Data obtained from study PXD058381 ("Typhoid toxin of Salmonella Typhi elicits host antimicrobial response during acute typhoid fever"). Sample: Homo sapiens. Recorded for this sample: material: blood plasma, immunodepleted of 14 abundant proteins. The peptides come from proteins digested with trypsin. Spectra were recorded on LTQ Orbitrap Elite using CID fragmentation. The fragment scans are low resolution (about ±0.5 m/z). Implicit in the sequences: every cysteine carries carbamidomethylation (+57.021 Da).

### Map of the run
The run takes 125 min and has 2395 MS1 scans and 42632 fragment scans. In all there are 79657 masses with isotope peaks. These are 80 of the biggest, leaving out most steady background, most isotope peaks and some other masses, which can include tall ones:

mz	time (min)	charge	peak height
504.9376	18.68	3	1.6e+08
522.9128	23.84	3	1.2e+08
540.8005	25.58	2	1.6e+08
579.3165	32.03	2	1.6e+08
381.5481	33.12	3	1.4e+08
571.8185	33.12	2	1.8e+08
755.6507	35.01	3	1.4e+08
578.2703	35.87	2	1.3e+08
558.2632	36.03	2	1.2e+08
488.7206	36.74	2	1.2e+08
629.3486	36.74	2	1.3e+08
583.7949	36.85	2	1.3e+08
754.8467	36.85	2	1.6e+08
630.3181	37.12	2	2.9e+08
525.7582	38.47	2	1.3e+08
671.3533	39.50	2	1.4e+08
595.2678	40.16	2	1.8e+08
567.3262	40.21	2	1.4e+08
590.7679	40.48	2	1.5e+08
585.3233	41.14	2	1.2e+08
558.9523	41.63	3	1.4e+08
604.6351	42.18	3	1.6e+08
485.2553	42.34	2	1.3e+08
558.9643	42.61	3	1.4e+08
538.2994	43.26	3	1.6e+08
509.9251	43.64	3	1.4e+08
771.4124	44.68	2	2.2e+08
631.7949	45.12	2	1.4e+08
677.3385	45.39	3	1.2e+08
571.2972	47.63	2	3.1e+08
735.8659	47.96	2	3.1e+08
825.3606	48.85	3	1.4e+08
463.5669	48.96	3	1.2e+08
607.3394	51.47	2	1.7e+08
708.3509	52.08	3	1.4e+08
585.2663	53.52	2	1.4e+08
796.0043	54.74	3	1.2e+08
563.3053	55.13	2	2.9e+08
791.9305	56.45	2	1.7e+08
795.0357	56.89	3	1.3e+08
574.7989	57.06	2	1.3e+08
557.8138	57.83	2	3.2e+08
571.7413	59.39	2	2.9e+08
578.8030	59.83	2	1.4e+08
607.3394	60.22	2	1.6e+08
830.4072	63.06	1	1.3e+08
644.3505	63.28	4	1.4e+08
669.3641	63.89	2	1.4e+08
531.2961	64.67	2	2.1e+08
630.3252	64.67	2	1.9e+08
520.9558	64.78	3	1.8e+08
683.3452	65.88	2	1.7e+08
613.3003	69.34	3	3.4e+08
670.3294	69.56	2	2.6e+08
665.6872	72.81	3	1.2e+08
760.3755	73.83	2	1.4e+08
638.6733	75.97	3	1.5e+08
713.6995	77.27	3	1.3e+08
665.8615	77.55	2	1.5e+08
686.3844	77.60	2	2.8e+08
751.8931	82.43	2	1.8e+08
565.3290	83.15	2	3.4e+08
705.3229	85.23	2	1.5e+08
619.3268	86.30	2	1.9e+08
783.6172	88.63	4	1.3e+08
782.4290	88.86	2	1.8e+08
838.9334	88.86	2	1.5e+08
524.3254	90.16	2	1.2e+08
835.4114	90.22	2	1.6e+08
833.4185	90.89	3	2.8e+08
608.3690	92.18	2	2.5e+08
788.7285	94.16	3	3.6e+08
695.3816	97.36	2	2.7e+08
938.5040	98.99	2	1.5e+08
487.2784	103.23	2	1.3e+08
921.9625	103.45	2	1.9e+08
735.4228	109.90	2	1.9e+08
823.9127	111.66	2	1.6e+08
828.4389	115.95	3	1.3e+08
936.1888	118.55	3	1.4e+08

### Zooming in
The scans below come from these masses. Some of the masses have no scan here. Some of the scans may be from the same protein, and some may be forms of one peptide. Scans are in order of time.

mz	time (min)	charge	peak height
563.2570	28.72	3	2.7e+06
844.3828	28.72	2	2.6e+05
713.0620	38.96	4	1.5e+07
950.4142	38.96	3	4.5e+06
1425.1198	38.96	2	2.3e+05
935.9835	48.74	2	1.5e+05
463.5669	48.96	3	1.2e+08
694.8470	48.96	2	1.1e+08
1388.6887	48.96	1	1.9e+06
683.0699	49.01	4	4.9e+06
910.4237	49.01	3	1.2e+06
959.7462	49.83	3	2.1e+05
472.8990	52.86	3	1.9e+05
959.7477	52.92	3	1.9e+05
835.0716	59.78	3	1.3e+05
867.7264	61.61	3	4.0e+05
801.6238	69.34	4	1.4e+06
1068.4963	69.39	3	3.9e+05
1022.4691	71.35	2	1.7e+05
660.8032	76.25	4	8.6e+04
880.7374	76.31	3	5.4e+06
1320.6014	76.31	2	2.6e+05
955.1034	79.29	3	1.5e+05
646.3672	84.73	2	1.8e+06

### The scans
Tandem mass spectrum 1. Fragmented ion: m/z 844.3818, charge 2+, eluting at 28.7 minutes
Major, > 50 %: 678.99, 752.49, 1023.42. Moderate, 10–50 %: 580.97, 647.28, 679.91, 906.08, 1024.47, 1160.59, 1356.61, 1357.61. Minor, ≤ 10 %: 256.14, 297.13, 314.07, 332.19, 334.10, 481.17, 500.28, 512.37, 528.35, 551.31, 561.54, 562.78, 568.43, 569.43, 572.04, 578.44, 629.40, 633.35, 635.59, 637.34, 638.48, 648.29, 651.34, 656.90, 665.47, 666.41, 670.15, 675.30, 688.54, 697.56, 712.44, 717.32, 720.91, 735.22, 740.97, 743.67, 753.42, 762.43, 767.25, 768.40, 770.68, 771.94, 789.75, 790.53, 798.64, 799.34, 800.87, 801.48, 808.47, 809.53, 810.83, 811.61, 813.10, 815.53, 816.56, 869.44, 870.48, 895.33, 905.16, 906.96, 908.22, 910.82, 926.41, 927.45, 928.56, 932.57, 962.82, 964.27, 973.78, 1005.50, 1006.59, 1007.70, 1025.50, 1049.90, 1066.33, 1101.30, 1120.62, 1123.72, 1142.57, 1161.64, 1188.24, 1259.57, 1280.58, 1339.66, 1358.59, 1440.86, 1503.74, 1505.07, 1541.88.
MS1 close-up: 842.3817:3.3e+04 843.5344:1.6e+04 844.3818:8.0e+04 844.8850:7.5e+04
Best candidate: SPFPVHPGTAECCTK, probability 99%
Fragment assignments: b3-H2O = 314.07, b3 = 332.19, a5 = 500.28, b5 = 528.35, y4-NH3 = 551.31, y4 = 568.43, y10-H2O^2 = 572.04, y10^2 = 580.97, a6 = 637.34, b6-H2O = 647.28, b6-H2O isotope = 648.29, b6 = 665.47, b6 isotope = 666.41, y12-H2O^2 = 670.15, y12^2 = 678.99, y13^2 = 752.49, b7 = 762.43, y6 = 768.40, b8-H2O = 801.48, y7 = 869.44, y8 = 926.41, y8 isotope = 927.45, y9-H2O = 1005.50, y9 = 1023.42, y9 isotope = 1024.47, b11 = 1120.62, y10-H2O = 1142.57, y10 = 1160.59, y10 isotope = 1161.64, y11 = 1259.57, b12 = 1280.58, y12-NH3 = 1339.66, y12 = 1356.61, y12 isotope = 1357.61, b13 = 1440.86, y13 = 1503.74, b14 = 1541.88

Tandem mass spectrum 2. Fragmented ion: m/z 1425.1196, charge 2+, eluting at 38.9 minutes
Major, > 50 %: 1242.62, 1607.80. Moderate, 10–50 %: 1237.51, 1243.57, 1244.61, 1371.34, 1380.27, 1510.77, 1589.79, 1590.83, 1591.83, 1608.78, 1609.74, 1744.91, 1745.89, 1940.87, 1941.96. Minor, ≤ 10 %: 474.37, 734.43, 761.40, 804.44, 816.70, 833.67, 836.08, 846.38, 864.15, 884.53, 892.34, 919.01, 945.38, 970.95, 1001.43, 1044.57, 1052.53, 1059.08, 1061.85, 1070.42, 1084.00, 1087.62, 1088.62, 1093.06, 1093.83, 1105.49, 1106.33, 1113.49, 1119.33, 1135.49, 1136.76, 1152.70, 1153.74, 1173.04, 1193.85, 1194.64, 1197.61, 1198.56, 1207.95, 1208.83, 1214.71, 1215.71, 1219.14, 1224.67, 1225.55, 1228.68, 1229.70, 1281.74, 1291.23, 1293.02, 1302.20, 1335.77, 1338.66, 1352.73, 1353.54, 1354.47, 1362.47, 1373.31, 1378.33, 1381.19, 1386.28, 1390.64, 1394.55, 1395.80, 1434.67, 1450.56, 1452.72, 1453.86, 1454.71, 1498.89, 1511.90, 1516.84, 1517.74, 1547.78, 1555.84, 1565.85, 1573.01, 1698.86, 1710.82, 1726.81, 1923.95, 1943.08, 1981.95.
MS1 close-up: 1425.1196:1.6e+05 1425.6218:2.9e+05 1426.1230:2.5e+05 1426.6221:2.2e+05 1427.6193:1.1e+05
Best candidate: SCESNSPFPVHPGTAECCTKEGLER, probability 99%
Fragment assignments: y4 = 474.37, a7 = 734.43, y14^2 = 804.44, b8-NH3 = 892.34, y18^2 = 1044.57, b10-H2O = 1087.62, b10-NH3 = 1088.62, b10 = 1105.49, y9-NH3 = 1135.49, y20^2 = 1136.76, y9 = 1152.70, a11 = 1214.71, b11-H2O = 1224.67, b11-NH3 = 1225.55, y22^2 = 1237.51, b11 = 1242.62, b11 isotope = 1243.57, y10 = 1281.74, y11 = 1352.73, y12 = 1453.86, y12 isotope = 1454.71, y13 = 1510.77, y13 isotope = 1511.90, y14-H2O = 1589.79, y14-NH3 = 1590.83, y14-NH3 isotope = 1591.83, y14 = 1607.80, y14 isotope = 1608.78, y15-H2O = 1726.81, y15 = 1744.91, y15 isotope = 1745.89, y17-NH3 = 1923.95, y17 = 1940.87, y17 isotope = 1941.96

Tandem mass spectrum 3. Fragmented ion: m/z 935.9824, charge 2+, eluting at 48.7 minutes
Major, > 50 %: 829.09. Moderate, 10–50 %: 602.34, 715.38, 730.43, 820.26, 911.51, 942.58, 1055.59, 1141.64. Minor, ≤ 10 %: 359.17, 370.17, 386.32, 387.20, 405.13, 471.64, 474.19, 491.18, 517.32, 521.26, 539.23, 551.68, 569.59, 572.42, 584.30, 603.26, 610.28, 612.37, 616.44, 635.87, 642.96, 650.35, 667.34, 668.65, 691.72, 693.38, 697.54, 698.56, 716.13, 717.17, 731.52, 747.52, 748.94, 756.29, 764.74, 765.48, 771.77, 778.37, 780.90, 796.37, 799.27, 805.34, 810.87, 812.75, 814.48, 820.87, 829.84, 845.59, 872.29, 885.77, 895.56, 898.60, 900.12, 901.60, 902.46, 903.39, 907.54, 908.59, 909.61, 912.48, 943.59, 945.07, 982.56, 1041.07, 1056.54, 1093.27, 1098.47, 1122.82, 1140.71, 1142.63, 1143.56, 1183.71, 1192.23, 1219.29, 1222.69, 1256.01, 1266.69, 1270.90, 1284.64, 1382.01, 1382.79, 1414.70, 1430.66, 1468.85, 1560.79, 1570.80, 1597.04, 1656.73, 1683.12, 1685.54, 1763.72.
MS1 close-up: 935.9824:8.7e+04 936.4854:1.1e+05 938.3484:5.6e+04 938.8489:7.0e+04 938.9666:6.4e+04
Best candidate: TLPECSKLPN(+0.98)NVLQEK, probability 80% / TLPECSKLPNN(+0.98)VLQEK, probability 15%
Fragment assignments, assuming the first: y3-NH3 = 387.20, y4 = 517.32, b5-NH3 = 584.30, y6 = 730.43, y6 isotope = 731.52, y14-H2O^2 = 820.26, y14^2 = 829.09, y7 = 845.59, b8-H2O = 911.51, y8 = 942.58, y8 isotope = 943.59, y9 = 1055.59, y9 isotope = 1056.54, b10 = 1141.64, b10 isotope = 1142.63, y10 = 1183.71, y12 = 1430.66

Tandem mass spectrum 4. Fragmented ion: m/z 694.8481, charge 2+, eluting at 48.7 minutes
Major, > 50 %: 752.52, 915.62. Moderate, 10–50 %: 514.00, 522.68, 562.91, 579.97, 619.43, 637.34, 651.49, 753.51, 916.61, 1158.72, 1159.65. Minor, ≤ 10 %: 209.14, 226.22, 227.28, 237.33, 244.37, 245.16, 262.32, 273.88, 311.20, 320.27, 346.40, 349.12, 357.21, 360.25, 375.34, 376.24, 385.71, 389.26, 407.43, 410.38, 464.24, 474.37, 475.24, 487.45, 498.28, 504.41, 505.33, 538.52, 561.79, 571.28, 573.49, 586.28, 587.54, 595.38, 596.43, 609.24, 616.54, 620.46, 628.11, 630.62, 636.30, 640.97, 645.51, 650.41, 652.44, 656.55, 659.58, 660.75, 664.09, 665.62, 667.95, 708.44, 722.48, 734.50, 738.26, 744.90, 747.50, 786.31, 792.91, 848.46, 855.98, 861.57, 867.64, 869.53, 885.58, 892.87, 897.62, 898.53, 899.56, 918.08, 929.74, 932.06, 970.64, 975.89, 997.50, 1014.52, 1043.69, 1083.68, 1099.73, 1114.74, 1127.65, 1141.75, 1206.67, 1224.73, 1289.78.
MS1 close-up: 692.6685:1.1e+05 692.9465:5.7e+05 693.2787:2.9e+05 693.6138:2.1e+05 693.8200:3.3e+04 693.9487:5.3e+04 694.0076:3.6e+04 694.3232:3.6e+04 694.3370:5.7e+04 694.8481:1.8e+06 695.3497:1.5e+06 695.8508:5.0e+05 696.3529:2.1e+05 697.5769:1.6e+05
Best candidate: VMDKYTFELSR, probability 99%
Fragment assignments: y2 = 262.32, b3 = 346.40, y3 = 375.34, y3 isotope = 376.24, b4 = 474.37, y4 = 504.41, y8^2 = 522.68, y9^2 = 579.97, b5-H2O = 619.43, b5 = 637.34, y10^2 = 645.51, y5 = 651.49, y5 isotope = 652.44, y6-H2O = 734.50, y6 = 752.52, y6 isotope = 753.51, b7 = 885.58, y7-H2O = 897.62, y7 = 915.62, y7 isotope = 916.61, b8-NH3 = 997.50, b8 = 1014.52, y8 = 1043.69, b9 = 1127.65, y9 = 1158.72, y9 isotope = 1159.65, y10 = 1289.78

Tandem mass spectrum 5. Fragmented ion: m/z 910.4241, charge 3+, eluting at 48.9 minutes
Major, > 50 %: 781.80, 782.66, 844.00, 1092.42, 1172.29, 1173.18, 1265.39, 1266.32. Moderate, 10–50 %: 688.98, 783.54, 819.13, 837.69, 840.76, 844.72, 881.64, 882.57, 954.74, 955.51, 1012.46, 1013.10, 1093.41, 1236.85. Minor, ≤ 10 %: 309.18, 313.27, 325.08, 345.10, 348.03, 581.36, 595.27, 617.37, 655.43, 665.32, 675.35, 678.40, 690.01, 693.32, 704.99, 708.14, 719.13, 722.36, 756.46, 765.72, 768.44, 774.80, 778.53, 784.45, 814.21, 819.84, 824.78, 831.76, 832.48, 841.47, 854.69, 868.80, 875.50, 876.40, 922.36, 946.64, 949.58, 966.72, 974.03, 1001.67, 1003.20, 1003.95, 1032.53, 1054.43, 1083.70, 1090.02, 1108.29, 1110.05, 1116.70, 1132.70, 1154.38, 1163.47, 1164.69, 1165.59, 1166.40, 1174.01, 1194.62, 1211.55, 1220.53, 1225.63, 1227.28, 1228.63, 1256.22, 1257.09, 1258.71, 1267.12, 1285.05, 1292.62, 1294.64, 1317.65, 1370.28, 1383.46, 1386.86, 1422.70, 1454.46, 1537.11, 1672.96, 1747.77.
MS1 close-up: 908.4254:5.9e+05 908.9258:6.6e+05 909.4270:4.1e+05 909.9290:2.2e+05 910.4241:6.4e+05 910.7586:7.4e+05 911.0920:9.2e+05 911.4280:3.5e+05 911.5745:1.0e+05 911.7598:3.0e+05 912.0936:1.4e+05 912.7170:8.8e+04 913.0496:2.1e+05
Best candidate: SLGECCDVEDSTTCFNAKGPLLKK, probability 99%
Fragment assignments: y5-NH3 = 581.36, y6 = 655.43, y12^2 = 688.98, y7-H2O = 765.72, y20^3 = 781.80, y14^2 = 782.66, y8-NH3 or y22-H2O^3 = 837.69, y15^2 = 840.76, y22^3 = 844.00, y8 = 854.69, y23-H2O^3 = 875.50, b15^2 or y23^3 = 881.64, y17^2 = 954.74, b17^2 = 974.03, y18-H2O^2 = 1003.20, y18^2 = 1012.46, y19^2 = 1092.42, y20^2 = 1172.29, y21^2 = 1236.85, y22-H2O^2 = 1256.22, y11-NH3 = 1258.71, y22^2 = 1265.39, b13 = 1454.46

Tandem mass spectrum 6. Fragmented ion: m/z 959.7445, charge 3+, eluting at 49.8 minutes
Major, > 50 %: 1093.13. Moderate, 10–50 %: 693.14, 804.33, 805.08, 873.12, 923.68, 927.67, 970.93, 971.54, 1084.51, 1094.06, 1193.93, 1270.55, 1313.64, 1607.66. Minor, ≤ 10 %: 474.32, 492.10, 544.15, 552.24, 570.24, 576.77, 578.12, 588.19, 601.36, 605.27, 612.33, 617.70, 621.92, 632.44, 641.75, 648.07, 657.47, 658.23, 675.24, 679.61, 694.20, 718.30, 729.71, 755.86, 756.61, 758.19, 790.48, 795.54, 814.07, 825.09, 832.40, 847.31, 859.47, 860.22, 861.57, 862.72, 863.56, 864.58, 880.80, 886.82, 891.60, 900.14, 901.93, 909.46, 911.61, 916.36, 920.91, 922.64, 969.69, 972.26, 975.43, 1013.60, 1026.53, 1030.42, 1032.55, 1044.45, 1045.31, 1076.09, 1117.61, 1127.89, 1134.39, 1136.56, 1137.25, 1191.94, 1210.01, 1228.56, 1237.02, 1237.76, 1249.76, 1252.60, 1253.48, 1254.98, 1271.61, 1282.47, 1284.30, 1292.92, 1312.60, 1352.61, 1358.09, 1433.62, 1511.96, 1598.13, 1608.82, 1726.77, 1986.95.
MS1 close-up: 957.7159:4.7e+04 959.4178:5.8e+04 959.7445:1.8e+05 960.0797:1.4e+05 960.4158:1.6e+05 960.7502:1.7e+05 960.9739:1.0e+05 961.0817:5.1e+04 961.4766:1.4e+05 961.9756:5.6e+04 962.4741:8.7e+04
Compared with scan 2, the neutral mass is about 27.99 Da heavier. Recurring here: scan 2's y4, y11, y14, y14^2, y18^2, y20^2 and y22^2. Shifted by that mass: that scan's b11 to 1270.55.
Best candidate: (+27.99)-SCESNSPFPVHPGTAECCTKEGLER, probability 85%
Fragment assignments: y4 = 474.32, b4 = 492.10, b5-H2O = 588.19, b6 = 693.14, b6 isotope = 694.20, y13^2 = 755.86, y14^2 = 804.33, y7 = 832.40, y15^2 = 873.12, y17^2 = 970.93, y8-NH3 = 975.43, y18^2 = 1044.45, y19^2 = 1093.13, y20^2 = 1136.56, y22^2 = 1237.02, b11 = 1270.55, b11 isotope = 1271.61, y11 = 1352.61, y14 = 1607.66, y14 isotope = 1608.82

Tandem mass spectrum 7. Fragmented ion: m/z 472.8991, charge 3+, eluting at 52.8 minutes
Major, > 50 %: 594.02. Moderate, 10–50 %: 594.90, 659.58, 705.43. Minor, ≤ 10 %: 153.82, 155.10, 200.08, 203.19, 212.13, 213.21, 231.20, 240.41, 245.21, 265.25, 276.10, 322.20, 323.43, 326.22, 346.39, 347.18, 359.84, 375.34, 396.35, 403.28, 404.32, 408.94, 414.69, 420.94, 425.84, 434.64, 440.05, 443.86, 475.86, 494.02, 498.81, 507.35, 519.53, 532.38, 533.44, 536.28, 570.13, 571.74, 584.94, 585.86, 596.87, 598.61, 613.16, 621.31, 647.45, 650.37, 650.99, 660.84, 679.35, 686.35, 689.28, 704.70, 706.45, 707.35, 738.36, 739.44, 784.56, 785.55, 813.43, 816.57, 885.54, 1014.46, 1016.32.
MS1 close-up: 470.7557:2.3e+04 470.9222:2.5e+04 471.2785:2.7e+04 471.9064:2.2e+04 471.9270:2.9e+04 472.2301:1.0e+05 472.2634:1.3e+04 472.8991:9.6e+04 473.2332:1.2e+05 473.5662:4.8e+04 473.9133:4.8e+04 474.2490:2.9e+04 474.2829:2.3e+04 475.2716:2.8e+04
Against scan 4, the neutral mass is about 27.99 Da heavier. Recurring here: scan 4's b7 and b8. Shifted by that mass, divided by the ion's charge: scan 4's y3 to 403.28, y4 to 532.38, y5 to 679.35, y8^2 to 536.28, y9^2 to 594.02.
Best candidate: VMDKYTFELS(+27.99)R, probability 80%
Fragment assignments: a2 = 203.19, b2-H2O = 213.21, b2 = 231.20, y3 = 403.28, y3 isotope = 404.32, y4 = 532.38, y4 isotope = 533.44, y8^2 = 536.28, y9^2 = 594.02, y10^2 = 659.58, y5 = 679.35, b6 = 738.36, b7 = 885.54, b8 = 1014.46

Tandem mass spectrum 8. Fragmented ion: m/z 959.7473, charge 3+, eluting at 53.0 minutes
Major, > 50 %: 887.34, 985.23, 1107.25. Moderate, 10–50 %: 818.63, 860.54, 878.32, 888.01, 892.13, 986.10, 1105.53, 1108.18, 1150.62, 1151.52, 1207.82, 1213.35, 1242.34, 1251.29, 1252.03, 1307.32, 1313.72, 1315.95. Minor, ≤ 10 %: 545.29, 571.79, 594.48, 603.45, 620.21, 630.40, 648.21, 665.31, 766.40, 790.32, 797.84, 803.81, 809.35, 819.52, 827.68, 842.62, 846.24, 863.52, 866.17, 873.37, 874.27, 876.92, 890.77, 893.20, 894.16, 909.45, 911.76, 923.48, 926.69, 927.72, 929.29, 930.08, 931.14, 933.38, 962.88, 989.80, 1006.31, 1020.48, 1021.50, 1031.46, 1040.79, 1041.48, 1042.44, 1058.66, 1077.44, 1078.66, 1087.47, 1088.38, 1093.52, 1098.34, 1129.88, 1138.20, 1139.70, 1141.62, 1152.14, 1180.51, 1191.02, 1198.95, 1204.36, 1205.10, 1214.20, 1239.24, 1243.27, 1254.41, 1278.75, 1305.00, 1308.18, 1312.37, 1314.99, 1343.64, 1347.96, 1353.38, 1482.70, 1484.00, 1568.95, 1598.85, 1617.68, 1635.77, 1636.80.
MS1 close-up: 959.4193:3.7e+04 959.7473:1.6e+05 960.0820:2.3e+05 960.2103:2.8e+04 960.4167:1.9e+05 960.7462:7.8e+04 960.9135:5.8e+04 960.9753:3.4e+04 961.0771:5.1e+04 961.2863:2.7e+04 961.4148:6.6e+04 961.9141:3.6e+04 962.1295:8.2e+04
Against scan 2, this peptide measures about 28.00 Da heavier. The peaks in common include scan 2's b10. Shifted by that mass, divided by the ion's charge: that scan's y9 to 1180.51, y14 to 1635.77, y14^2 to 818.63, y18^2 to 1058.66, y20^2 to 1150.62.
Best candidate: SCESNSPFPVHPGTAECCT(+27.99)KEGLER, probability 80% / SCESNSPFPVHPGTAECCTK(+27.99)EGLER, probability 5%
Fragment assignments, assuming the first: y5 = 603.45, b6 = 665.31, y14-H2O^2 = 809.35, y14^2 = 818.63, y7 = 860.54, y15^2 = 887.34, b8 = 909.45, y16-H2O^2 = 927.72, y17^2 = 985.23, b9 = 1006.31, y8 = 1020.48, y8 isotope = 1021.50, y18^2 = 1058.66, b10-H2O = 1087.47, b10 = 1105.53, y19^2 = 1107.25, y20^2 = 1150.62, y9 = 1180.51, y21^2 = 1207.82, y22-H2O^2 or b11 = 1242.34, y22^2 = 1251.29, y23^2 = 1315.95, y14 = 1635.77, y14 isotope = 1636.80

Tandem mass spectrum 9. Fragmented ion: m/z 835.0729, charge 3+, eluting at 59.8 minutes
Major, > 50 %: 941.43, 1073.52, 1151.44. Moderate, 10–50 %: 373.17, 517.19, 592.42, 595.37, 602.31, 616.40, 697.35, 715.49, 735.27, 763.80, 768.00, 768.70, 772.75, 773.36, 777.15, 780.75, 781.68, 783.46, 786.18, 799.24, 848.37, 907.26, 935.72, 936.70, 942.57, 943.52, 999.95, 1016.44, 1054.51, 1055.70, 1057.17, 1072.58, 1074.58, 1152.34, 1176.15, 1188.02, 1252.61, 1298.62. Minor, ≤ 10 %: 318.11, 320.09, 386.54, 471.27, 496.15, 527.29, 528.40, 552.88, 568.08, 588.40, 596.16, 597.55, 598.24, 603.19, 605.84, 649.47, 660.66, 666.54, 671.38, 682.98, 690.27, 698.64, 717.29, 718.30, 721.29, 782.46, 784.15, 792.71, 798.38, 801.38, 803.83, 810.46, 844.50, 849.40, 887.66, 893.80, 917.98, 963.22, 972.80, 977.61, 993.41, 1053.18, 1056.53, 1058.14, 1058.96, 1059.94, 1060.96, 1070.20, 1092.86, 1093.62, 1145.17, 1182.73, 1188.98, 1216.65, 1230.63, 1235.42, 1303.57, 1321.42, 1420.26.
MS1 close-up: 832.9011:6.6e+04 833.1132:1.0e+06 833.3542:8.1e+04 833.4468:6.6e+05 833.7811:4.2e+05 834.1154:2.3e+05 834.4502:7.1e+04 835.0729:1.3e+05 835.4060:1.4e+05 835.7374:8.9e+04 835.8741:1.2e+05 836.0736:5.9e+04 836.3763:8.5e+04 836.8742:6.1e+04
Best candidate: (+27.99)-CMADKTLPECSKLPNNVLQEK, probability 85%
Fragment assignments: b2 = 320.09, b3-H2O = 373.17, y4 = 517.19, y14^3 = 552.88, y5-H2O = 598.24, y5 = 616.40, y12^2 = 715.49, b6-H2O = 717.29, b6-NH3 = 718.30, b6 = 735.27, y20^3 or b13-H2O^2 = 772.75, y7 = 844.50, b7 = 848.37, b7 isotope = 849.40, b15^2 = 887.66, y16^2 or b16-H2O^2 = 935.72, y8 = 941.43, y8 isotope = 942.57, y17^2 = 999.95, y9 = 1054.51, y9 isotope = 1055.70, y18^2 = 1057.17, y19^2 = 1092.86, y10 = 1182.73, b11-H2O = 1303.57, b11 = 1321.42

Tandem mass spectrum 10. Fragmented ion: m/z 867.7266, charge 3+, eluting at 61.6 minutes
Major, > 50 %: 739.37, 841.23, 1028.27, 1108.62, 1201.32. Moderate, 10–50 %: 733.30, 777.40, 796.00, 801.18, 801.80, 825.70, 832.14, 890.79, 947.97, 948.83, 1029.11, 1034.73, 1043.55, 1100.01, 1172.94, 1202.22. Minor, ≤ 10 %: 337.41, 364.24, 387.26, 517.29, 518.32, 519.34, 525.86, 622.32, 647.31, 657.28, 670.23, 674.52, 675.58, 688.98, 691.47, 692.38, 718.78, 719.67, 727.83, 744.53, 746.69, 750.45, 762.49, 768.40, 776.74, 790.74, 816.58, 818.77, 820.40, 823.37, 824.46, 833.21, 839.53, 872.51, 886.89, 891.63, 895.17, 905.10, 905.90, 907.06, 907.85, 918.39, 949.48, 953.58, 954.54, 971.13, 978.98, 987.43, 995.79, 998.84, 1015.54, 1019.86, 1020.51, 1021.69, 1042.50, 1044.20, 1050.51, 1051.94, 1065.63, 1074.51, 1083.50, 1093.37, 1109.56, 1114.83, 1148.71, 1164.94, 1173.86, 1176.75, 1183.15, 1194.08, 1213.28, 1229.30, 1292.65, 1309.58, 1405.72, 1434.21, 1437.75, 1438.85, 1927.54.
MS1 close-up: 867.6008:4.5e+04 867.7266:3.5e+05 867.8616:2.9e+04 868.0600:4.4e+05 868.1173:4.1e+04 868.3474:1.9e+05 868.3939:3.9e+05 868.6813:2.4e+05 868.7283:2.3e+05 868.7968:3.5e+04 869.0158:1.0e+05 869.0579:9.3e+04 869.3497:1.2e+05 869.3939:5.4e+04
Compared with scan 5, this peptide measures about 128.09 Da lighter. Moved by the same mass, divided by the ion's charge: scan 5's y15^2 to 776.74 (y14^2 here), y17^2 to 890.79 (y16^2 here), y18^2 to 947.97 (y17^2 here), y19^2 to 1028.27 (y18^2 here), y20^3 to 739.37 (y19^3 here).
Best candidate: SLGECCDVEDSTTCFNAKGPLLK, probability 99%
Fragment assignments: b4 = 387.26, b9^2 = 525.86, y12^2 = 675.58, b13^2 = 727.83, y19^3 = 739.37, y14^2 = 776.74, y21^3 = 801.18, y15-H2O^2 = 832.14, y15^2 = 841.23, y16^2 = 890.79, y17^2 = 947.97, y18^2 = 1028.27, b9 = 1050.51, y20^2 = 1172.94, y21^2 = 1201.32

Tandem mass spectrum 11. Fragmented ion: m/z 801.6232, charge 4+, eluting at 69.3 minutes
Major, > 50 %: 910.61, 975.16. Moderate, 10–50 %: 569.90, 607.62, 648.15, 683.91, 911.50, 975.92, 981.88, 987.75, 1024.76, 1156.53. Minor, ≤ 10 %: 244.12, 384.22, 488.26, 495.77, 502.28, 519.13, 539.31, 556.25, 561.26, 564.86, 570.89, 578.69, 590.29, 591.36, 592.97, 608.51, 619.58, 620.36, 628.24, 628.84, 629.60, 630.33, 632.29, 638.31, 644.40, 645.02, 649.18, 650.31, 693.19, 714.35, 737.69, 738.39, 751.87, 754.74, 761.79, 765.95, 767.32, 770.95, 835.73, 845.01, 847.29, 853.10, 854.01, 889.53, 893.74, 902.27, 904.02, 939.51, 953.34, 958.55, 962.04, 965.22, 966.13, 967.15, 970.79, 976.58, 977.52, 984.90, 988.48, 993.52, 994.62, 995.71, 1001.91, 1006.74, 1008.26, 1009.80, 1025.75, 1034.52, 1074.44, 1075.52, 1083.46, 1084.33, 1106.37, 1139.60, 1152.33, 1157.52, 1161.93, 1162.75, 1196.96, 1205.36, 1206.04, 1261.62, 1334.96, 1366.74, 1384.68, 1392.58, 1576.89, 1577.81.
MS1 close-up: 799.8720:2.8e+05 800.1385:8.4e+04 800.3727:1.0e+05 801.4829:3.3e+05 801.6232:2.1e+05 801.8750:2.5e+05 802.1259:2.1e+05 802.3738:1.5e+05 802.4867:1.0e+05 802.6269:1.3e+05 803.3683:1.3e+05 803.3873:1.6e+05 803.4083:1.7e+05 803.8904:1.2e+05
Best candidate: (+27.99)-HQPQEFPTYVEPTNDEICEAFRKDPK, probability 80%
Fragment assignments: b4-NH3 = 502.28, b4 = 519.13, b9-H2O^2 = 569.90, y15^3 = 607.62, b5 = 648.15, b5 isotope = 649.18, y15^2 = 910.61, y16^2 = 975.16, b24-H2O^3 or b24-NH3^3 = 981.88, b24^3 = 987.75, b8 = 993.52, b8 isotope = 994.62, y17^2 = 1024.76, y18^2 = 1106.37, b9 or y19^2 = 1156.53, y20^2 = 1205.36, b11 = 1384.68

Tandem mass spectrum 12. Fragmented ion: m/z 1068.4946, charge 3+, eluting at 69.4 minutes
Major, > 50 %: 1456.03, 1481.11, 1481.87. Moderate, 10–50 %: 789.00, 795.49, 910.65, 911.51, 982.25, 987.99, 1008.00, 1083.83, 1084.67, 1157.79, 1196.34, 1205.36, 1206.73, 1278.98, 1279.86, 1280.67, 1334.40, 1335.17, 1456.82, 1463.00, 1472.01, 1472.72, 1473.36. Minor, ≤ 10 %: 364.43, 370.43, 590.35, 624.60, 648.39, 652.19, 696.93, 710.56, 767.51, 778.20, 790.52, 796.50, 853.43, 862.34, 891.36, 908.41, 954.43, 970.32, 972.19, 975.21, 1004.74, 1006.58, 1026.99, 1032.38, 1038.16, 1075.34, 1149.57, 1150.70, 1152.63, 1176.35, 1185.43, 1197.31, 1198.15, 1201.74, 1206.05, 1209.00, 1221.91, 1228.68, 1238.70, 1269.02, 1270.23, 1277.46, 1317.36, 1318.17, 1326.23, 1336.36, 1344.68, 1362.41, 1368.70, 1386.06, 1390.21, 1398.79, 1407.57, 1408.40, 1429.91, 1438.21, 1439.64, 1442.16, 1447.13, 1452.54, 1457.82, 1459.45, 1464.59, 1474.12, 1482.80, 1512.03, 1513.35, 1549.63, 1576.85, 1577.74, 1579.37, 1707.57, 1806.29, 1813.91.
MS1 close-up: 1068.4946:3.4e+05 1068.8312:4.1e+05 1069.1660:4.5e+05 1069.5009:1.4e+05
Best candidate: (+27.99)-HQPQEFPTYVEPTNDEICEAFRKDPK, probability 35%
Fragment assignments: b5 = 648.39, y6 = 790.52, b6 = 795.49, b6 isotope = 796.50, y15^2 = 910.65, y9 = 1150.70, y20-H2O^2 = 1196.34, y20^2 = 1205.36, y21^2 = 1278.98, y22-H2O^2 = 1334.40, y24-NH3^2 or y24-H2O^2 = 1447.13, y24^2 = 1456.03, b12-NH3 = 1464.59, b24-H2O^2 or b24-NH3^2 = 1472.01, b24^2 = 1481.11

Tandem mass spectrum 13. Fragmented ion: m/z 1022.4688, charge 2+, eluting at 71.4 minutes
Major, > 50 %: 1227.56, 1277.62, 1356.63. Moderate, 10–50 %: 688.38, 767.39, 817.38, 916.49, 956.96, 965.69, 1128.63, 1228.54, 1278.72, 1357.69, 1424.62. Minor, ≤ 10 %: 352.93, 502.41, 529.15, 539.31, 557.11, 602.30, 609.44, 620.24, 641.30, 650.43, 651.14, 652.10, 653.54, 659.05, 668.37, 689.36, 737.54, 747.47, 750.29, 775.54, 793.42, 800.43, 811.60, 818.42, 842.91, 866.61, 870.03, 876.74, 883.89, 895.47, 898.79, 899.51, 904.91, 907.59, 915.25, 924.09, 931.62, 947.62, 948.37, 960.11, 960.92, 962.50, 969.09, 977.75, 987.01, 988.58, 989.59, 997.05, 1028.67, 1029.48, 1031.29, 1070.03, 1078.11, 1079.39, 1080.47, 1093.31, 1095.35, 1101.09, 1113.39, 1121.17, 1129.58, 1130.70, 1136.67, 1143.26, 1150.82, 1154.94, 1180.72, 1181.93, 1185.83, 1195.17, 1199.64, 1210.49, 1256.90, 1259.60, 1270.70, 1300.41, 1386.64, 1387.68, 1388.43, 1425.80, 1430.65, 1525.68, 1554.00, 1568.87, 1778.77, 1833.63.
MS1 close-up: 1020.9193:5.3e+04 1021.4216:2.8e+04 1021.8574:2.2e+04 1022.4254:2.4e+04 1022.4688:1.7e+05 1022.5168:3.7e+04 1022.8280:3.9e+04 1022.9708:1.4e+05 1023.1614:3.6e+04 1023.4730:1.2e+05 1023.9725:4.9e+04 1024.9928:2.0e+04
Best candidate: HQPQEFPTYVEPTNDEI, probability 99%
Fragment assignments: b5-H2O = 602.30, b5 = 620.24, y6 = 688.38, y6 isotope = 689.36, b6-NH3 = 750.29, b6 = 767.39, y7-NH3 = 800.43, y7 = 817.38, y7 isotope = 818.42, y8-NH3 = 899.51, y8 = 916.49, b16^2 = 956.96, b9 = 1128.63, b9 isotope = 1129.58, a10 = 1199.64, b10-NH3 = 1210.49, b10 = 1227.56, b10 isotope = 1228.54, y11-H2O = 1259.60, y11 = 1277.62, y11 isotope = 1278.72, b11 = 1356.63, b11 isotope = 1357.69, y12 = 1424.62, y15 = 1778.77

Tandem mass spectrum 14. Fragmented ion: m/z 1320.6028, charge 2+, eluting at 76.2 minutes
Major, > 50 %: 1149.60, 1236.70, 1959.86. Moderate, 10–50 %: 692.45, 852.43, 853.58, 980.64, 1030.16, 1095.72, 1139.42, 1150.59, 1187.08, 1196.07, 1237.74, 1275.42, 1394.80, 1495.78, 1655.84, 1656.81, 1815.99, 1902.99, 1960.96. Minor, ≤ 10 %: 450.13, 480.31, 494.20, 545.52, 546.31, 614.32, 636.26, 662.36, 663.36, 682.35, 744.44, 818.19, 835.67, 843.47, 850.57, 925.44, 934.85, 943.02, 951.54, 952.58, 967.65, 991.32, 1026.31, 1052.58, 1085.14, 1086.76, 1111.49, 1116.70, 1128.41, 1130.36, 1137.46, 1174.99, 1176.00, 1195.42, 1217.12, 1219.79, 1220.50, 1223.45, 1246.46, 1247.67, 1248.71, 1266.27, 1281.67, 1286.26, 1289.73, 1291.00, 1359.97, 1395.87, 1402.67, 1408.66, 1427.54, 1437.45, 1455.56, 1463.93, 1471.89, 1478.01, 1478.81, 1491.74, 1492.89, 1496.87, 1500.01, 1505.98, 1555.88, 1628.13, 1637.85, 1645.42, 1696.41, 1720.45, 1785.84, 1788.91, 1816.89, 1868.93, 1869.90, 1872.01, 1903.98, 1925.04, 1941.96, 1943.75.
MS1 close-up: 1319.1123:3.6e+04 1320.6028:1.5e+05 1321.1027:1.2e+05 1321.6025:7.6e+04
Best candidate: SYLSMVGSCCTSASPTVCFLKER, probability 99%
Fragment assignments: y4 = 545.52, b6-H2O = 663.36, y5 = 692.45, y6 = 852.43, y6 isotope = 853.58, y7 = 951.54, y7 isotope = 952.58, y17^2 = 980.64, y18^2 = 1030.16, y8 = 1052.58, y19^2 = 1095.72, y20^2 = 1139.42, y9 = 1149.60, y9 isotope = 1150.59, y10 = 1236.70, y10 isotope = 1237.74, b11 = 1246.46, y11-H2O = 1289.73, y12 = 1394.80, y12 isotope = 1395.87, y13-NH3 = 1478.81, b14 = 1491.74, y13 = 1495.78, y13 isotope = 1496.87, y14-H2O = 1637.85, y14 = 1655.84, y14 isotope = 1656.81, b17 = 1788.91, y15 = 1815.99, y15 isotope = 1816.89, y16 = 1902.99, y16 isotope = 1903.98, y17-H2O = 1941.96, y17 = 1959.86, y17 isotope = 1960.96

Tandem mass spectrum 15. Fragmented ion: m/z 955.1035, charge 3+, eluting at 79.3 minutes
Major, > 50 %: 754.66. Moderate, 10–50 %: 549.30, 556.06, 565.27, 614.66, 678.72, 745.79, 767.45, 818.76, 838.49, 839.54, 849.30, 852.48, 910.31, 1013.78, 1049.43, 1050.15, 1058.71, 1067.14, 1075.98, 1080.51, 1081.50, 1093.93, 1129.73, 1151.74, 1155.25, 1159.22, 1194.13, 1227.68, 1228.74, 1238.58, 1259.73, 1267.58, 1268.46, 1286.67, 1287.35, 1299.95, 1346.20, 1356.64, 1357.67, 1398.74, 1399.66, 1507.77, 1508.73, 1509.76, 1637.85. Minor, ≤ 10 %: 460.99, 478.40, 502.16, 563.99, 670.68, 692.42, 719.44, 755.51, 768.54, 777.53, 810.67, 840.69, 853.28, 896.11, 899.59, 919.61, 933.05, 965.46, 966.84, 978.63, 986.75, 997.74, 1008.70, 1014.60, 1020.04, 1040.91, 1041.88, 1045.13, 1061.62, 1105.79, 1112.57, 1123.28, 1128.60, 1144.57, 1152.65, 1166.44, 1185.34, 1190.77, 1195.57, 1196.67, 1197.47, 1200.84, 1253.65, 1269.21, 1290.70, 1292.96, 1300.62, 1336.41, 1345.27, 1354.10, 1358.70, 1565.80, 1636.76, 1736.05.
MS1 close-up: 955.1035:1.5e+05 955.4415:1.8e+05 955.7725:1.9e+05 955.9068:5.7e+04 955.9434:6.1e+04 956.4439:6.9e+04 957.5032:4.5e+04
Best candidate: no confident match

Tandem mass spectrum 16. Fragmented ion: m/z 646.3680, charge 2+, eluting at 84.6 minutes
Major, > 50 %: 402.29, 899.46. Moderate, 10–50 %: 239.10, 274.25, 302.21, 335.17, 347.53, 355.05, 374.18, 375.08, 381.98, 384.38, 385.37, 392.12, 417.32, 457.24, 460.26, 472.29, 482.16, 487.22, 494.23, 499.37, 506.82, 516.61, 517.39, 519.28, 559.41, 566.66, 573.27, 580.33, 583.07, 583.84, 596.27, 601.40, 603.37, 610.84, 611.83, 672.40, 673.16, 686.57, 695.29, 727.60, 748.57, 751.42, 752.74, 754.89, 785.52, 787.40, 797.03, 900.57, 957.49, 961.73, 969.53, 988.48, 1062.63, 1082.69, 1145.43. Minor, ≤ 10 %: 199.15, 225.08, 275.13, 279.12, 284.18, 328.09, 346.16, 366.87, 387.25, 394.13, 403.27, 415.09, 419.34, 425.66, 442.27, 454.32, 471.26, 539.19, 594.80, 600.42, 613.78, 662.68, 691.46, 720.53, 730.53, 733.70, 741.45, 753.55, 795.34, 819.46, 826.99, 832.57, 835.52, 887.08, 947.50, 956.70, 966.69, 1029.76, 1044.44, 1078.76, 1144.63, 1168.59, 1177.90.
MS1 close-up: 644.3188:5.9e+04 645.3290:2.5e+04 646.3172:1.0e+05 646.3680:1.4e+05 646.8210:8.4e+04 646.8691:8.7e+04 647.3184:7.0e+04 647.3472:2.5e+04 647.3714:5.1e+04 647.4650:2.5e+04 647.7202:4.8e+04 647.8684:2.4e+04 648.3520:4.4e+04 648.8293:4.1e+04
Best candidate: no reliable match

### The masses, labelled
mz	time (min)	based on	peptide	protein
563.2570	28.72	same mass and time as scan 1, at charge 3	SPFPVHPGTAECCTK	GC
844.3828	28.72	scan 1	SPFPVHPGTAECCTK	GC
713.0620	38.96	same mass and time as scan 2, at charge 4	SCESNSPFPVHPGTAECCTKEGLER	GC
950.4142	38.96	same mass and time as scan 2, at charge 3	SCESNSPFPVHPGTAECCTKEGLER	GC
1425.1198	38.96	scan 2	SCESNSPFPVHPGTAECCTKEGLER	GC
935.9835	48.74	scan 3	TLPECSKLPN(+0.98)NVLQEK (site uncertain)	AFM
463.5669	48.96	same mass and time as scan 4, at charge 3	VMDKYTFELSR	GC
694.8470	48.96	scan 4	VMDKYTFELSR	GC
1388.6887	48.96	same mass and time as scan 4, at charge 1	VMDKYTFELSR	GC
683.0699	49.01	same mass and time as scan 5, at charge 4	SLGECCDVEDSTTCFNAKGPLLKK	GC
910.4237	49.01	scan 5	SLGECCDVEDSTTCFNAKGPLLKK	GC
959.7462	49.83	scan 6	(+27.99)-SCESNSPFPVHPGTAECCTKEGLER	GC
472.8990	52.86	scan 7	VMDKYTFELS(+27.99)R (uncertain)	GC, if the peptide is right
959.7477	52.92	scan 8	SCESNSPFPVHPGTAECCT(+27.99)KEGLER (site uncertain)	GC
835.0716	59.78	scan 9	(+27.99)-CMADKTLPECSKLPNNVLQEK	AFM
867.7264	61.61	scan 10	SLGECCDVEDSTTCFNAKGPLLK	GC
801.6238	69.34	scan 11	(+27.99)-HQPQEFPTYVEPTNDEICEAFRKDPK (uncertain)	GC, if the peptide is right
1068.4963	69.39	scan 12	(+27.99)-HQPQEFPTYVEPTNDEICEAFRKDPK (only a guess)	GC, if the peptide is right
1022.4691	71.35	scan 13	HQPQEFPTYVEPTNDEI	GC
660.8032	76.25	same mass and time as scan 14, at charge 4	SYLSMVGSCCTSASPTVCFLKER	GC
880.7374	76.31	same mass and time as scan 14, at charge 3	SYLSMVGSCCTSASPTVCFLKER	GC
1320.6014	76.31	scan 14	SYLSMVGSCCTSASPTVCFLKER	GC
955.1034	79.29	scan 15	unassigned	-
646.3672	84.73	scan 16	unassigned	-

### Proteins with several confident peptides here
- Scans 1, 2, 4, 5, 6, 8, 10, 13 and 14: 7 peptides of Vitamin D-binding protein (GC, P02774). These scans cover residues 95-119, 128-144, 181-203, 342-352 and 371-394 of its 474 residues. Scans 7, 11 and 12 may belong here too.
- Scans 3 and 9: 2 peptides of Afamin (AFM, P43652). These scans cover residues 77-97 of its 599 residues.